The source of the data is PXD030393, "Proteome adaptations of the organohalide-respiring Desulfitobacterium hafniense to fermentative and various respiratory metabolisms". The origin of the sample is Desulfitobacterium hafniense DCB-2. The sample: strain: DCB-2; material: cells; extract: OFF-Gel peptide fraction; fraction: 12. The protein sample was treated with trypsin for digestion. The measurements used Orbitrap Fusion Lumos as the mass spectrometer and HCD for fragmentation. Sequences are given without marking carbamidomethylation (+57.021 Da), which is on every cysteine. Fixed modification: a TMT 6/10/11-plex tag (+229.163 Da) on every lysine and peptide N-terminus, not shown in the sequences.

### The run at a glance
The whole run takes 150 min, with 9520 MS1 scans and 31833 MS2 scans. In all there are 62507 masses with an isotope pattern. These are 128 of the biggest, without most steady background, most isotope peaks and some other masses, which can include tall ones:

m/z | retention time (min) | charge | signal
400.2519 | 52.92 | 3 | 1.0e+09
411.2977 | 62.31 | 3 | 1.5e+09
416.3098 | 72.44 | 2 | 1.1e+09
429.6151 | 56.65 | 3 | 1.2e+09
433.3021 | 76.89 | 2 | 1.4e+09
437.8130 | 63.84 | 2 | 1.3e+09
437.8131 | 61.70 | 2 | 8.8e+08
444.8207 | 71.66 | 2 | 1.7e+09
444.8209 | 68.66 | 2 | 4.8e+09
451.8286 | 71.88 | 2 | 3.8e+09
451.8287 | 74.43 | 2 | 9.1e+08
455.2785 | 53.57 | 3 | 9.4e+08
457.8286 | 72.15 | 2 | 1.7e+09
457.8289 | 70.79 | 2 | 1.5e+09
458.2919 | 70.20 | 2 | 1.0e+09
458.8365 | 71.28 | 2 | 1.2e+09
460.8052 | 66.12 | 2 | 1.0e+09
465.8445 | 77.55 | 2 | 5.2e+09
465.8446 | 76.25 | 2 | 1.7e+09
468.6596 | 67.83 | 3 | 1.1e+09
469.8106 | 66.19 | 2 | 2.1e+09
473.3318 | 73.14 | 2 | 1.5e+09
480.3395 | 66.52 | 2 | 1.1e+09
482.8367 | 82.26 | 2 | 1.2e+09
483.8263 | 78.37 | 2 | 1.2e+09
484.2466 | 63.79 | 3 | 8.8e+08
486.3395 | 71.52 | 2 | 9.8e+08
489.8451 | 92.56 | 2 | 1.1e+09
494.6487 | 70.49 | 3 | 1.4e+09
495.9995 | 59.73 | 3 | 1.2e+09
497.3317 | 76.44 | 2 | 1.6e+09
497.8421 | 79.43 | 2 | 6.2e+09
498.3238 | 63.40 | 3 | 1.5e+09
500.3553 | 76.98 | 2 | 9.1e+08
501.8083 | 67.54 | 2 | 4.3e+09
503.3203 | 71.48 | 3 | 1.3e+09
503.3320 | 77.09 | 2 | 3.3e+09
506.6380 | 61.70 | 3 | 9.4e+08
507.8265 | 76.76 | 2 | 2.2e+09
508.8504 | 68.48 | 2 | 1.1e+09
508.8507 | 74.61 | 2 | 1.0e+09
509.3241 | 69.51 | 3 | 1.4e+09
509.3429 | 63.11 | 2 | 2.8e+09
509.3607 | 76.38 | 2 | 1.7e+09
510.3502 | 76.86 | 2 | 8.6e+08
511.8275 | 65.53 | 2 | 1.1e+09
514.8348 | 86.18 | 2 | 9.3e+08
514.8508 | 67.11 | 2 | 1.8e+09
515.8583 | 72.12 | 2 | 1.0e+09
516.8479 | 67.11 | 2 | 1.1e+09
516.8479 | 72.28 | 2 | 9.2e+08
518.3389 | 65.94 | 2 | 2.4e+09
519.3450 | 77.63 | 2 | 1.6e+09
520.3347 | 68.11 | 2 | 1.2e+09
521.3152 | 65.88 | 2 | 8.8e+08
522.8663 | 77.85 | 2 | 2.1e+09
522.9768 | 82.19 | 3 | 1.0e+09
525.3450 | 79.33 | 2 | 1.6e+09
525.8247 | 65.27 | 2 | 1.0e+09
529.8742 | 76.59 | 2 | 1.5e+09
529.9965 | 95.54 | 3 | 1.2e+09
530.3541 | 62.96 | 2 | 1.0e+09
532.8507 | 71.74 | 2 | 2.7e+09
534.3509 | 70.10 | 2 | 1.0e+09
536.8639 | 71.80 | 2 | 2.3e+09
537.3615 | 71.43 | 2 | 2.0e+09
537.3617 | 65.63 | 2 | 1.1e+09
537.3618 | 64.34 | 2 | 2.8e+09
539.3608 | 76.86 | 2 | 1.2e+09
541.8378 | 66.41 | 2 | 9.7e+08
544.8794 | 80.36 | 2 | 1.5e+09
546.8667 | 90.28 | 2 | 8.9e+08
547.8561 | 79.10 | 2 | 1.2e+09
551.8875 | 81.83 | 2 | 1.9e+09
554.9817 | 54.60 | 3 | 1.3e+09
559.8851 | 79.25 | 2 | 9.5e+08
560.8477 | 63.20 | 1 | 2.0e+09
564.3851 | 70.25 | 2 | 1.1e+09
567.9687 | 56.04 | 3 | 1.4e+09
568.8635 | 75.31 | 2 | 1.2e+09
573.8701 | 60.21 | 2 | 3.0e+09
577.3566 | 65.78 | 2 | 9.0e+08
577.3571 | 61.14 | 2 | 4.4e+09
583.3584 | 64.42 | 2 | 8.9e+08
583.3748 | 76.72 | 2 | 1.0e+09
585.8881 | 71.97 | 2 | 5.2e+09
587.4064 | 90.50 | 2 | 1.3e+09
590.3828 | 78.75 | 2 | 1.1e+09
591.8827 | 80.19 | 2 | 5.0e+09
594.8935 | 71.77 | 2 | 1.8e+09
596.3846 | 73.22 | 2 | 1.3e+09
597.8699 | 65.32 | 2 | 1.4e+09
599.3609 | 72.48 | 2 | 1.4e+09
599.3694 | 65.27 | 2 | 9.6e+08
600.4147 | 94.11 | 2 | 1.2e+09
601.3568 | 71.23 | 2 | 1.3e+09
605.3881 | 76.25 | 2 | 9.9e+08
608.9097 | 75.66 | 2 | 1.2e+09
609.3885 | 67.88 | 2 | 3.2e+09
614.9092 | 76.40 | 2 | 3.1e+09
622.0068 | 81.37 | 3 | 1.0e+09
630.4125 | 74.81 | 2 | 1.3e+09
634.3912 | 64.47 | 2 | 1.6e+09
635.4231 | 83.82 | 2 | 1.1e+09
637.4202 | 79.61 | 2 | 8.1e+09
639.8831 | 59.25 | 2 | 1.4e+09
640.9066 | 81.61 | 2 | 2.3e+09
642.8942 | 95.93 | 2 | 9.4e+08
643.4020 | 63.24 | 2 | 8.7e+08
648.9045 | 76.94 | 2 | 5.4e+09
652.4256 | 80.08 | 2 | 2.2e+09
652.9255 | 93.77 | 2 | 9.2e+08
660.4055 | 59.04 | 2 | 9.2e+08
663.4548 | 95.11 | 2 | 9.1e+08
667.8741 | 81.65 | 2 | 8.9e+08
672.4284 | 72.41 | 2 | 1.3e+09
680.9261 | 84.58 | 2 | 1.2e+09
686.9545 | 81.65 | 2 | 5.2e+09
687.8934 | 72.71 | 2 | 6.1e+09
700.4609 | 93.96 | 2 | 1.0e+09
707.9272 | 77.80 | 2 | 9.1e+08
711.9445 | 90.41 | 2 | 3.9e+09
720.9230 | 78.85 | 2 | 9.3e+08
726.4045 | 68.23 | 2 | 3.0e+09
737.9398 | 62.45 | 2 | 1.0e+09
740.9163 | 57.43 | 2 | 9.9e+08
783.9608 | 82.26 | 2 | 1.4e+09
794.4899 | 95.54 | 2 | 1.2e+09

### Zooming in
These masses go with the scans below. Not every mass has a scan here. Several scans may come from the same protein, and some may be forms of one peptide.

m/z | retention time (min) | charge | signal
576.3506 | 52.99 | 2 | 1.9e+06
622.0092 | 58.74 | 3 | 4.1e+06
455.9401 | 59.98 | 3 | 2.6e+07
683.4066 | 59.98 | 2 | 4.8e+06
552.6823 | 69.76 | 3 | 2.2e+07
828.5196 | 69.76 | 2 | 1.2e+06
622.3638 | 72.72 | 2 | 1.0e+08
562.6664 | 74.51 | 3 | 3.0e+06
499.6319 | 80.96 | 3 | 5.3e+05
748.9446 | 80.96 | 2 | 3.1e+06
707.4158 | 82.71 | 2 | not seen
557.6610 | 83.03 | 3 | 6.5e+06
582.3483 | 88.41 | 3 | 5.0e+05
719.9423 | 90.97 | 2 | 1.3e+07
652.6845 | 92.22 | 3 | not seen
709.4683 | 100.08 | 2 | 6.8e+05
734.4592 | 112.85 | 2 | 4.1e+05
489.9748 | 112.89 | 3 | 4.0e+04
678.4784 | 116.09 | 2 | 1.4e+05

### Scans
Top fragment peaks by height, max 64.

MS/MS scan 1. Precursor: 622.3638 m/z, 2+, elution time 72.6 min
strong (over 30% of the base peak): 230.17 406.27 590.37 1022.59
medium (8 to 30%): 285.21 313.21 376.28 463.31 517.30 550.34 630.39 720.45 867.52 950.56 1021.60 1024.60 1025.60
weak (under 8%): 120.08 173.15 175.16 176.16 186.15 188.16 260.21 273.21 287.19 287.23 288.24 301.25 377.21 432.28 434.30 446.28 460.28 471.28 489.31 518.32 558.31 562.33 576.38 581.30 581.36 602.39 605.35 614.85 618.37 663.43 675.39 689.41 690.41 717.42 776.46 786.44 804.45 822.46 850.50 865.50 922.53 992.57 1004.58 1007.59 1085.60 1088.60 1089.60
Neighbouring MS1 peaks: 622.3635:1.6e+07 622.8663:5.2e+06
Fragment ions: 376.28 y_1, 463.31 y_2, 550.34 y_3, 663.43 y_4, 720.45 y_5, 867.52 y_6, 377.21 b_1, 581.30 b_3, 446.28 y_2-17, 850.50 y_6-17, 460.28 b_2-64, 517.30 b_3-64, 630.39 b_4-64, 717.42 b_5-64, 804.45 b_6-64, 590.37 prec-64(2+), 120.08 F immonium, 230.17 intact tag
First choice: M[+15.9949]FGISSK
Certainty: very high
Protein: Phosphate transport regulator (Dhaf_4359, B8FVG2)

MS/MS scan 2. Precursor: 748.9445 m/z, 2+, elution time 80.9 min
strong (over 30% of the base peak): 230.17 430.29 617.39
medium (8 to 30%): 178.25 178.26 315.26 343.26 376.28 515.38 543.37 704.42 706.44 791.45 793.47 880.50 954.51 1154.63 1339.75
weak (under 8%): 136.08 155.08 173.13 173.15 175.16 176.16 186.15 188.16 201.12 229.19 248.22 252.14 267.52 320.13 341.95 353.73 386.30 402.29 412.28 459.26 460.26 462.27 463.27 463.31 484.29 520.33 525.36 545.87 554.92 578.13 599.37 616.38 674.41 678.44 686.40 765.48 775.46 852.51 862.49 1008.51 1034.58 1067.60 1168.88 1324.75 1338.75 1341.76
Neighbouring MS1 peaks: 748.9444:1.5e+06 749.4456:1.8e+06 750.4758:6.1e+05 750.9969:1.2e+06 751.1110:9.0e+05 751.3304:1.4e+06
Fragment ions: 376.28 y_1, 463.31 y_2, 520.33 y_3, 617.39 y_4, 704.42 y_5, 791.45 y_6, 954.51 y_7, 1067.60 y_8, 1154.63 y_9, 343.26 b_1, 430.29 b_2, 543.37 b_3, 706.44 b_4, 793.47 b_5, 880.50 b_6, 1034.58 b_8, 599.37 y_4-18, 686.40 y_5-18, 412.28 b_2-18, 525.36 b_3-18, 775.46 b_5-18, 862.49 b_6-18, 315.26 a_1, 402.29 a_2, 515.38 a_3, 678.44 a_4, 765.48 a_5, 852.51 a_6, 155.08 internal PG, 173.13 internal SL-28, 201.12 internal SL, 136.08 Y immonium, 230.17 intact tag
First choice: ISLYSSPGSK
Certainty: very high
Protein: Uncharacterized protein (Dhaf_2495, B8FUA9)

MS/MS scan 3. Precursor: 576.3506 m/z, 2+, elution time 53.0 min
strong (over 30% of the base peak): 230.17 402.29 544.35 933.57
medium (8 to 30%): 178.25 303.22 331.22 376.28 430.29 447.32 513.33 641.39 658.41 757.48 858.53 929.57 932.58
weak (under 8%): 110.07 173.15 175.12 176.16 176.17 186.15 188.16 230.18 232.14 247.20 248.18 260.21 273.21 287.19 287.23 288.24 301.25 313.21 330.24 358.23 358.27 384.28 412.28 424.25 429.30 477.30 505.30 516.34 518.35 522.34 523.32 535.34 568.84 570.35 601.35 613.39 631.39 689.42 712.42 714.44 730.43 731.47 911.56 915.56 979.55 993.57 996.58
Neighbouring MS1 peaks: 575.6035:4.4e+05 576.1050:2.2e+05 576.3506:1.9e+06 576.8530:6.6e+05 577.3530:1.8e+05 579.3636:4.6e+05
Fragment ions: 376.28 y_1, 447.32 y_2, 518.35 y_3, 331.22 b_1, 430.29 b_2, 358.27 y_1-18, 429.30 y_2-18, 658.41 y_5-64, 757.48 y_6-64, 412.28 b_2-18, 513.33 b_3-64, 570.35 b_4-64, 641.39 b_5-64, 712.42 b_6-64, 303.22 a_1, 402.29 a_2, 544.35 prec-64(2+), 230.17 intact tag
First choice: TVM[+15.9949]GAAK
Certainty: very high
Protein: Transcriptional regulator, AraC family (Dhaf_0011, B8FXX5)

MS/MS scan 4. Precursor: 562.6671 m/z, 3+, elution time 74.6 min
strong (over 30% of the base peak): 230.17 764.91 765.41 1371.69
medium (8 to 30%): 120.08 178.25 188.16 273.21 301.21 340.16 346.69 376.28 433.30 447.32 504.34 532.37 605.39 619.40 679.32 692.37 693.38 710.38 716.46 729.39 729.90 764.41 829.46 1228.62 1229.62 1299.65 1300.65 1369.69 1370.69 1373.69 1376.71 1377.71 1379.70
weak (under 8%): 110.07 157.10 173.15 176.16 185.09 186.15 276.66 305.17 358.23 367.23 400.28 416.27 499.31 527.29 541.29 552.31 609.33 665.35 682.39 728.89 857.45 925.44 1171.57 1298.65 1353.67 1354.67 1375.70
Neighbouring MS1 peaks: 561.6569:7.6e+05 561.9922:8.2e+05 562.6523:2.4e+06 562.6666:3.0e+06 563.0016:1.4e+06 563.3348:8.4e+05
Fragment ions: 376.28 y_1, 433.30 y_2, 532.37 y_3, 619.40 y_4, 716.46 y_5, 367.23 b_1, 552.31 b_3, 276.66 b_3(2+), 609.33 b_4, 305.17 b_4(2+), 710.38 b_5, 857.45 b_6, 416.27 y_2-17, 692.37 b_5-18, 346.69 b_5-18(2+), 682.39 a_5, 829.46 a_6, 110.07 H immonium, 120.08 F immonium, 230.17 intact tag
First choice: HGQGTFLPSVGK
Certainty: very high
Protein: Uncharacterized protein (Dhaf_3122, B8G084)

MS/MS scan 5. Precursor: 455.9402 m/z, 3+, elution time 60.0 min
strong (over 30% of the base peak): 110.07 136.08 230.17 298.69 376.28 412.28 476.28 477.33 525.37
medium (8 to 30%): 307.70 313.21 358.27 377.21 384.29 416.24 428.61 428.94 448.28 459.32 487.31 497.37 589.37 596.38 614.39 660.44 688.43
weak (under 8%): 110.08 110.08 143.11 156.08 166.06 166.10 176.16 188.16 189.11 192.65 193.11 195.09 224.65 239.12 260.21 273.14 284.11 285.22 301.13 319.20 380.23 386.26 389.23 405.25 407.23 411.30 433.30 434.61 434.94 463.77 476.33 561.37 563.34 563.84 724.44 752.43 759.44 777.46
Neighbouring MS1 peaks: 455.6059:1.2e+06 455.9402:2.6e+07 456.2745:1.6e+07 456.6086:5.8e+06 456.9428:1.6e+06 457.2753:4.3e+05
Fragment ions: 376.28 y_1, 477.33 y_2, 614.39 y_3, 307.70 y_3(2+), 777.46 y_4, 389.23 y_4(2+), 377.21 b_1, 476.28 b_2, 589.37 b_3, 752.43 b_4, 358.27 y_1-18, 459.32 y_2-18, 596.38 y_3-18, 298.69 y_3-18(2+), 759.44 y_4-18, 380.23 y_4-18(2+), 412.28 b_2-64, 525.37 b_3-64, 688.43 b_4-64, 448.28 a_2, 561.37 a_3, 724.44 a_4, 434.61 prec-64(3+), 239.12 internal HT, 273.14 internal YH-28, 301.13 internal YH, 110.07 H immonium, 136.08 Y immonium, 230.17 intact tag, 434.94 prec-64(3+) M+1
First choice: M[+15.9949]VLYHTK
Certainty: very high
Protein: Phosphate transport regulator (Dhaf_4359, B8FVG2)

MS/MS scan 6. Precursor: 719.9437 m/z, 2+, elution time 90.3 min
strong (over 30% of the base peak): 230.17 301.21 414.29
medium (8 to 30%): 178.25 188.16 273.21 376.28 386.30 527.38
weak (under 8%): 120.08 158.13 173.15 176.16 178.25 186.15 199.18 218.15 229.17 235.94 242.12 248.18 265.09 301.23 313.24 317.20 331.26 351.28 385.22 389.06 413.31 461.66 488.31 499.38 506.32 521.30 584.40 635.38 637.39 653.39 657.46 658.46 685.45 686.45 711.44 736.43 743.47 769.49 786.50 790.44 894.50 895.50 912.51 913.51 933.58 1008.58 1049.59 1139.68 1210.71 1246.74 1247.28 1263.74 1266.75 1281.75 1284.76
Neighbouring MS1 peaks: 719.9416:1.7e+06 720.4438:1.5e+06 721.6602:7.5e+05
Fragment ions: none
First choice: not identified

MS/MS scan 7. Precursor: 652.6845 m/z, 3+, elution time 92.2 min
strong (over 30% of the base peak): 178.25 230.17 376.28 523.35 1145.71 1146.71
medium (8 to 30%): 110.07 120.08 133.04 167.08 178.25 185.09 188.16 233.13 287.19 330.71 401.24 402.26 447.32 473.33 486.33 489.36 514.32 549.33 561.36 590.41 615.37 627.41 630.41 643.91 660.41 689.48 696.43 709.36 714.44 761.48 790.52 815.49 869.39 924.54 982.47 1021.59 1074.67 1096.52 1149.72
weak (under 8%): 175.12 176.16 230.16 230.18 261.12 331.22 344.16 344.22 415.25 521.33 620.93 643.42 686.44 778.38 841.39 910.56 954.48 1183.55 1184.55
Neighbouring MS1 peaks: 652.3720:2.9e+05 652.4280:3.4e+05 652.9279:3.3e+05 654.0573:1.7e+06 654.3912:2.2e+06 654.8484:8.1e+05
Fragment ions: 376.28 y_1, 523.35 y_2, 660.41 y_3, 330.71 y_3(2+), 331.22 b_1, 402.26 b_2, 549.33 b_3, 709.36 b_4, 869.39 b_5, 982.47 b_6, 1096.52 b_7, 1183.55 b_8, 521.33 a_3, 841.39 a_5, 954.48 a_6, 110.07 H immonium, 120.08 F immonium, 133.04 C(cam) immonium, 230.17 intact tag, 1184.55 b_8 M+1
First choice: TAFCCLNSIHFK
Certainty: very high
Protein: Phosphate transport regulator (Dhaf_4359, B8FVG2)

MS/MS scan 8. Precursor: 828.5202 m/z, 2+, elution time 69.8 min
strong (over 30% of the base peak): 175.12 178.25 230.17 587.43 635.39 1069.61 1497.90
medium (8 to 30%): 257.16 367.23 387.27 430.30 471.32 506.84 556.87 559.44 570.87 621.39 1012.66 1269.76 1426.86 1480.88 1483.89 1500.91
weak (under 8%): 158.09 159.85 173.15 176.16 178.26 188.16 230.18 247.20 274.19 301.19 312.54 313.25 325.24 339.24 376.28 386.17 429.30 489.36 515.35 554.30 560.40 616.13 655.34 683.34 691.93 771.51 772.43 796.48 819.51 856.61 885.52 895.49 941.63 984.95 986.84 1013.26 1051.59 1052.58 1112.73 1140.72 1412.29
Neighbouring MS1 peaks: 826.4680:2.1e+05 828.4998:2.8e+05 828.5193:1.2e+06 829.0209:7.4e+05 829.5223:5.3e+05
Fragment ions: 175.12 y_1, 274.19 y_2, 387.27 y_3, 772.43 y_7, 885.52 y_8, 1069.61 y_10, 587.43 b_1, 771.51 b_3, 941.63 b_5, 471.32 b_5(2+), 1012.66 b_6, 506.84 b_6(2+), 1140.72 b_7, 570.87 b_7(2+), 1269.76 b_8, 635.39 b_8(2+), 691.93 b_9(2+), 158.09 y_1-17, 257.16 y_2-17, 1051.59 y_10-18, 1052.58 y_10-17, 559.44 a_1, 1112.73 a_7, 819.51 prec-18(2+), 386.17 internal GAQE, 554.30 internal PSIGAQ, 230.17 intact tag
First choice: KPSIGAQEIVR
Certainty: very high
Protein: Phosphate transport regulator (Dhaf_4359, B8FVG2)

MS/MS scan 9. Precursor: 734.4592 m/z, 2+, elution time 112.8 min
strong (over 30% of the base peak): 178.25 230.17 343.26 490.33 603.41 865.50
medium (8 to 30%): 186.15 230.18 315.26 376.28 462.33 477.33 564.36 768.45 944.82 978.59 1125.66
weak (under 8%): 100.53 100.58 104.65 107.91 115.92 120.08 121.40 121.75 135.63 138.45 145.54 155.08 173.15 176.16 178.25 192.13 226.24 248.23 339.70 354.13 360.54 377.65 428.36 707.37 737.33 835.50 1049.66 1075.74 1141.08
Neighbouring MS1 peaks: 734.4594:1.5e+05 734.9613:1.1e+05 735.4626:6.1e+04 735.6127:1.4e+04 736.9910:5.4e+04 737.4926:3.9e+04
Fragment ions: 376.28 y_1, 477.33 y_2, 564.36 y_3, 768.45 y_5, 865.50 y_6, 978.59 y_7, 1125.66 y_8, 343.26 b_1, 490.33 b_2, 603.41 b_3, 315.26 a_1, 462.33 a_2, 155.08 internal PG, 120.08 F immonium, 230.17 intact tag
First choice: LFLPGFSTK
Certainty: very high
Protein: histidine kinase (Dhaf_3688, B8FR17)

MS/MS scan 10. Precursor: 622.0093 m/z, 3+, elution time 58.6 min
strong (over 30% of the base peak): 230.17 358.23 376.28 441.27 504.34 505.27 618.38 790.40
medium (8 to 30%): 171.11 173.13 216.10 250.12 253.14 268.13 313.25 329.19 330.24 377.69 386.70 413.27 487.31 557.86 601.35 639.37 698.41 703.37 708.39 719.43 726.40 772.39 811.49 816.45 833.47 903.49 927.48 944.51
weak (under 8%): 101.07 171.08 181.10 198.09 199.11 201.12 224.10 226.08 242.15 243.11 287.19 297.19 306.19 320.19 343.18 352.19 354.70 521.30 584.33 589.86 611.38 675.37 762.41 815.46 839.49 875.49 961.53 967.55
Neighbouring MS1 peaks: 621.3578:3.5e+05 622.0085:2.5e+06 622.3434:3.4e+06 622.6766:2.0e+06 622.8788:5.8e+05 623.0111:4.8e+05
Fragment ions: 376.28 y_1, 504.34 y_2, 618.38 y_3, 719.43 y_4, 833.47 y_5, 961.53 y_6, 287.19 b_1, 358.23 b_2, 505.27 b_3, 703.37 b_5, 790.40 b_6, 903.49 b_7, 487.31 y_2-17, 601.35 y_3-17, 815.46 y_5-18, 816.45 y_5-17, 944.51 y_6-17, 441.27 b_3-64, 639.37 b_5-64, 726.40 b_6-64, 772.39 b_6-18, 839.49 b_7-64, 967.55 b_8-64, 330.24 a_2, 675.37 a_5, 762.41 a_6, 875.49 a_7, 171.11 internal PT-28, 173.13 internal SL-28, 181.10 internal PT-18, 198.09 internal NT-18, 199.11 internal PT, 201.12 internal SL, 216.10 internal NT, 242.15 internal LQ, 243.11 internal QN, 329.19 internal SLQ, 101.07 Q immonium, 230.17 intact tag
First choice: GAM[+15.9949]PTSLQNTNQK
Certainty: very high
Protein: Transcriptional regulator, AraC family (Dhaf_0011, B8FXX5)

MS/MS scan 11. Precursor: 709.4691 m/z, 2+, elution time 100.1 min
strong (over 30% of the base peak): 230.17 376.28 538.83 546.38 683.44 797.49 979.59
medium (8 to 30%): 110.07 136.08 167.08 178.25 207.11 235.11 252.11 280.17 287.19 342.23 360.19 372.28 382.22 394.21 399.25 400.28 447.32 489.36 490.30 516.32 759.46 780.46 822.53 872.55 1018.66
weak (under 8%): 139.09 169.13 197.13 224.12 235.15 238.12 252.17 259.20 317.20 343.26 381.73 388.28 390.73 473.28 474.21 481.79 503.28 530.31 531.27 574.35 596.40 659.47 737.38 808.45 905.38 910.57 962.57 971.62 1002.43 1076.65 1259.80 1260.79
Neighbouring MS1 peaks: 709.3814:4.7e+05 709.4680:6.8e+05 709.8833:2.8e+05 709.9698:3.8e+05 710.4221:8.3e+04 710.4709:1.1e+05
Fragment ions: 376.28 y_1, 447.32 y_2, 546.38 y_3, 659.47 y_4, 822.53 y_5, 1018.66 y_7, 287.19 b_1, 400.28 b_2, 596.40 b_4, 759.46 b_5, 872.55 b_6, 971.62 b_7, 259.20 a_1, 372.28 a_2, 360.19 internal PVY, 473.28 internal IPVY, 136.08 Y immonium, 230.17 intact tag
First choice: GIPVYIVAK
Certainty: very high
Protein: Nucleoside 2-deoxyribosyltransferase (Dhaf_0957, B8FYD1)

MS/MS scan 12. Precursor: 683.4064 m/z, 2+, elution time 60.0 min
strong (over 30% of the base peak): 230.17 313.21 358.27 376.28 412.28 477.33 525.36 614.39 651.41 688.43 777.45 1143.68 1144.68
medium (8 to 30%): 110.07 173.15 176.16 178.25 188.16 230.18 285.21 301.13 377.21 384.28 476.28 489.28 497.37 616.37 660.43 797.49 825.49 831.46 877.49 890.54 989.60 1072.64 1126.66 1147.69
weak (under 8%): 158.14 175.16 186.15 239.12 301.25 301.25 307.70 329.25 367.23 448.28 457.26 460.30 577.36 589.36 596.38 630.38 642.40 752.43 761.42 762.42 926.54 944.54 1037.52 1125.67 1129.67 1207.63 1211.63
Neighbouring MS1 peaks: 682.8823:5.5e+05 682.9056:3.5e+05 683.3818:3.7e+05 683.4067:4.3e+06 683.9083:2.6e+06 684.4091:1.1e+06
The same neutral mass as scan 5, at another charge and at about the same time. The peaks in common include scan 5's b_1, b_2, b_3, b_4, y_1, y_2, y_3 and y_4.
Fragment ions: 376.28 y_1, 477.33 y_2, 614.39 y_3, 777.45 y_4, 890.54 y_5, 989.60 y_6, 377.21 b_1, 476.28 b_2, 589.36 b_3, 752.43 b_4, 358.27 y_1-18, 460.30 y_2-17, 596.38 y_3-18, 412.28 b_2-64, 525.36 b_3-64, 688.43 b_4-64, 825.49 b_5-64, 926.54 b_6-64, 448.28 a_2, 651.41 prec-64(2+), 110.07 H immonium, 230.17 intact tag
First choice: M[+15.9949]VLYHTK
Certainty: very high
Protein: Phosphate transport regulator (Dhaf_4359, B8FVG2)

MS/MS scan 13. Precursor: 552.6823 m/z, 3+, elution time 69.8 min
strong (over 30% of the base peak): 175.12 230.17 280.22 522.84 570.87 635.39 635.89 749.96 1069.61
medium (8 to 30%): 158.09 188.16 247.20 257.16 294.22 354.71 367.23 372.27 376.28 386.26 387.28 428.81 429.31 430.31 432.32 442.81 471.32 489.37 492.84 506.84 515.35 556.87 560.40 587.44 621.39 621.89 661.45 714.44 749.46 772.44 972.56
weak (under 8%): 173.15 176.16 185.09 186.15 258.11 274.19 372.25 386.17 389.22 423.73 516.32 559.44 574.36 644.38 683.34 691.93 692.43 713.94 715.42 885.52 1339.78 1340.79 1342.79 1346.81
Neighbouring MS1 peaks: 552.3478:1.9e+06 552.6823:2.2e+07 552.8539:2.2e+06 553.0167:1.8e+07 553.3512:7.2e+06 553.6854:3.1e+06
Same neutral mass as scan 8, at another charge and at about the same time. Shared peaks include that scan's b_8(2+), b_9(2+), y_1, y_2, y_3, y_7, y_8 and y_10.
Fragment ions: 175.12 y_1, 274.19 y_2, 387.28 y_3, 516.32 y_4, 644.38 y_5, 715.42 y_6, 772.44 y_7, 885.52 y_8, 972.56 y_9, 1069.61 y_10, 587.44 b_1, 294.22 b_1(2+), 386.26 b_3(2+), 442.81 b_4(2+), 471.32 b_5(2+), 506.84 b_6(2+), 570.87 b_7(2+), 635.39 b_8(2+), 691.93 b_9(2+), 158.09 y_1-17, 257.16 y_2-17, 559.44 a_1, 386.17 internal GAQE, 230.17 intact tag, 635.89 b_8(2+) M+1, 692.43 b_9(2+) M+1
First choice: KPSIGAQEIVR
Certainty: very high
Protein: Phosphate transport regulator (Dhaf_4359, B8FVG2)

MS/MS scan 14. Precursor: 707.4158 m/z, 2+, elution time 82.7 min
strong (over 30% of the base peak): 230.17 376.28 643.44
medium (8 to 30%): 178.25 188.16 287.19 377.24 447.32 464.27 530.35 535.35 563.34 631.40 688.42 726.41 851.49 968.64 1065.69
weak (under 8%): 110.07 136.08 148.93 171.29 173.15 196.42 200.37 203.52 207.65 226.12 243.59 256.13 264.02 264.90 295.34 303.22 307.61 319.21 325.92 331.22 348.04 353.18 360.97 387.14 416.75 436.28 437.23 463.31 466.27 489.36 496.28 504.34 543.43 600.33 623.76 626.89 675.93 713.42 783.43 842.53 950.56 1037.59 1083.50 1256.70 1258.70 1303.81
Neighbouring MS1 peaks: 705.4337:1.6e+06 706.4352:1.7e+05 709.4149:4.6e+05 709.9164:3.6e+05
Fragment ions: 376.28 y_1, 463.31 y_2, 631.40 y_4, 688.42 y_5, 851.49 y_6, 950.56 y_7, 1037.59 y_8, 377.24 b_1, 464.27 b_2, 563.34 b_3, 726.41 b_4, 783.43 b_5, 436.28 a_2, 535.35 a_3, 226.12 internal GPA, 256.13 internal PAS, 136.08 Y immonium, 230.17 intact tag
First choice: FSVYGPASK
Certainty: very high
Protein: Stage 0 sporulation protein A homolog (Dhaf_0410, B8G1V4)

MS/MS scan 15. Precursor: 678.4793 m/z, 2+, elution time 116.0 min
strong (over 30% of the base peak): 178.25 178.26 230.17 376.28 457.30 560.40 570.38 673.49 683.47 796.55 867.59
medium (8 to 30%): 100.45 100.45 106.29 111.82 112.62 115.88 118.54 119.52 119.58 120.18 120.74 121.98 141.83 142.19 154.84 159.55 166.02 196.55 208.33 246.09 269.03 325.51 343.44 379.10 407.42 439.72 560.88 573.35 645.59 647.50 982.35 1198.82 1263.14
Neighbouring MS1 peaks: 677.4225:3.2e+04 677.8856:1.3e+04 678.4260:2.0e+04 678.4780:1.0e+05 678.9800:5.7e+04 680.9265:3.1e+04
Fragment ions: 376.28 y_1, 560.40 y_3, 673.49 y_4, 457.30 b_3, 570.38 b_4, 683.47 b_5, 796.55 b_6, 867.59 b_7, 230.17 intact tag
First choice: GGLLILAIK
Certainty: very high
Protein: histidine kinase (Dhaf_3688, B8FR17)

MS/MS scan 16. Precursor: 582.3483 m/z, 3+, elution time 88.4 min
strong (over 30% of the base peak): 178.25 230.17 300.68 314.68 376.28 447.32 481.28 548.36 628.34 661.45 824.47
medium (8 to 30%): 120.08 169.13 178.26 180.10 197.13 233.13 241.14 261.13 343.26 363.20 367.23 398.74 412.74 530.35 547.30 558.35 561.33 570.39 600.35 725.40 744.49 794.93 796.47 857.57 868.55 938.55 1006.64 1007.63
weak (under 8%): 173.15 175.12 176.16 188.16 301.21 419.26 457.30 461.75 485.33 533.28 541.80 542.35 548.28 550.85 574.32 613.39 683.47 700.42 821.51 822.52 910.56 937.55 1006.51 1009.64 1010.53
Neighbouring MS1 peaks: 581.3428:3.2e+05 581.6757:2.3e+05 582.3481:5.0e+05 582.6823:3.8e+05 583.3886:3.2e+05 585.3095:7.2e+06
Fragment ions: 376.28 y_1, 447.32 y_2, 548.36 y_3, 661.45 y_4, 367.23 b_1, 481.28 b_2, 241.14 b_2(2+), 628.34 b_3, 314.68 b_3(2+), 725.40 b_4, 363.20 b_4(2+), 824.47 b_5, 412.74 b_5(2+), 937.55 b_6, 530.35 y_3-18, 744.49 y_5-64, 857.57 y_6-64, 600.35 a_3, 796.47 a_5, 169.13 internal PV-28, 197.13 internal PV, 233.13 internal IM[+15.9949]-28, 261.13 internal IM[+15.9949], 120.08 F immonium, 230.17 intact tag
First choice: HNFPVIM[+15.9949]LTAK
Certainty: very high
Protein: Stage 0 sporulation protein A homolog (Dhaf_1665, B8FPP7)

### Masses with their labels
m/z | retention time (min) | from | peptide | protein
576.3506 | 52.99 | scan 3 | TVM[+15.9949]GAAK | Transcriptional regulator, AraC family (B8FXX5)
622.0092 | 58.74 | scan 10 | GAM[+15.9949]PTSLQNTNQK | Transcriptional regulator, AraC family (B8FXX5)
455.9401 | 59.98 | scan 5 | M[+15.9949]VLYHTK | Phosphate transport regulator (B8FVG2)
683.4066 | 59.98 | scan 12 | M[+15.9949]VLYHTK | Phosphate transport regulator (B8FVG2)
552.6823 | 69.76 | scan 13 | KPSIGAQEIVR | Phosphate transport regulator (B8FVG2)
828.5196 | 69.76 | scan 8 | KPSIGAQEIVR | Phosphate transport regulator (B8FVG2)
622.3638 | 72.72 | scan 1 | M[+15.9949]FGISSK | Phosphate transport regulator (B8FVG2)
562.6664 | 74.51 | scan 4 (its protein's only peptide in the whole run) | HGQGTFLPSVGK | Uncharacterized protein (B8G084) (rests on one peptide)
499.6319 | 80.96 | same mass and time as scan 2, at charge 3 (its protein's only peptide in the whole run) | ISLYSSPGSK | Uncharacterized protein (B8FUA9) (rests on one peptide)
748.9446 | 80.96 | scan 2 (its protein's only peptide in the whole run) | ISLYSSPGSK | Uncharacterized protein (B8FUA9) (rests on one peptide)
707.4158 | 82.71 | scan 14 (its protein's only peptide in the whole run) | FSVYGPASK | Stage 0 sporulation protein A homolog (B8G1V4) (rests on one peptide)
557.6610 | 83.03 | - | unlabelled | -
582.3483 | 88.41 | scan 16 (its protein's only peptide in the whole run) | HNFPVIM[+15.9949]LTAK | Stage 0 sporulation protein A homolog (B8FPP7) (rests on one peptide)
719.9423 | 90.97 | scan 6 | unlabelled | -
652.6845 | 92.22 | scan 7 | TAFCCLNSIHFK | Phosphate transport regulator (B8FVG2)
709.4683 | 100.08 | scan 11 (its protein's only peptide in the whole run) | GIPVYIVAK | Nucleoside 2-deoxyribosyltransferase (B8FYD1) (rests on one peptide)
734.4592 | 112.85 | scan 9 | LFLPGFSTK | histidine kinase (B8FR17)
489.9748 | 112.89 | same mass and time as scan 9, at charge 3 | LFLPGFSTK | histidine kinase (B8FR17)
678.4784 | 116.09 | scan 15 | GGLLILAIK | histidine kinase (B8FR17)

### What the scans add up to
- Scans 1, 5, 7, 8, 12 and 13: 4 peptides of Phosphate transport regulator (Dhaf_4359, B8FVG2). These scans cover residues 1-7, 98-115 and 126-137 of its 208 residues.
- Scans 3 and 10: 2 peptides of Transcriptional regulator, AraC family (Dhaf_0011, B8FXX5). These scans cover residues 139-145 and 224-236 of its 285 residues.
- Scans 9 and 15: 2 peptides of histidine kinase (Dhaf_3688, B8FR17). These scans cover residues 211-219 and 233-241 of its 280 residues.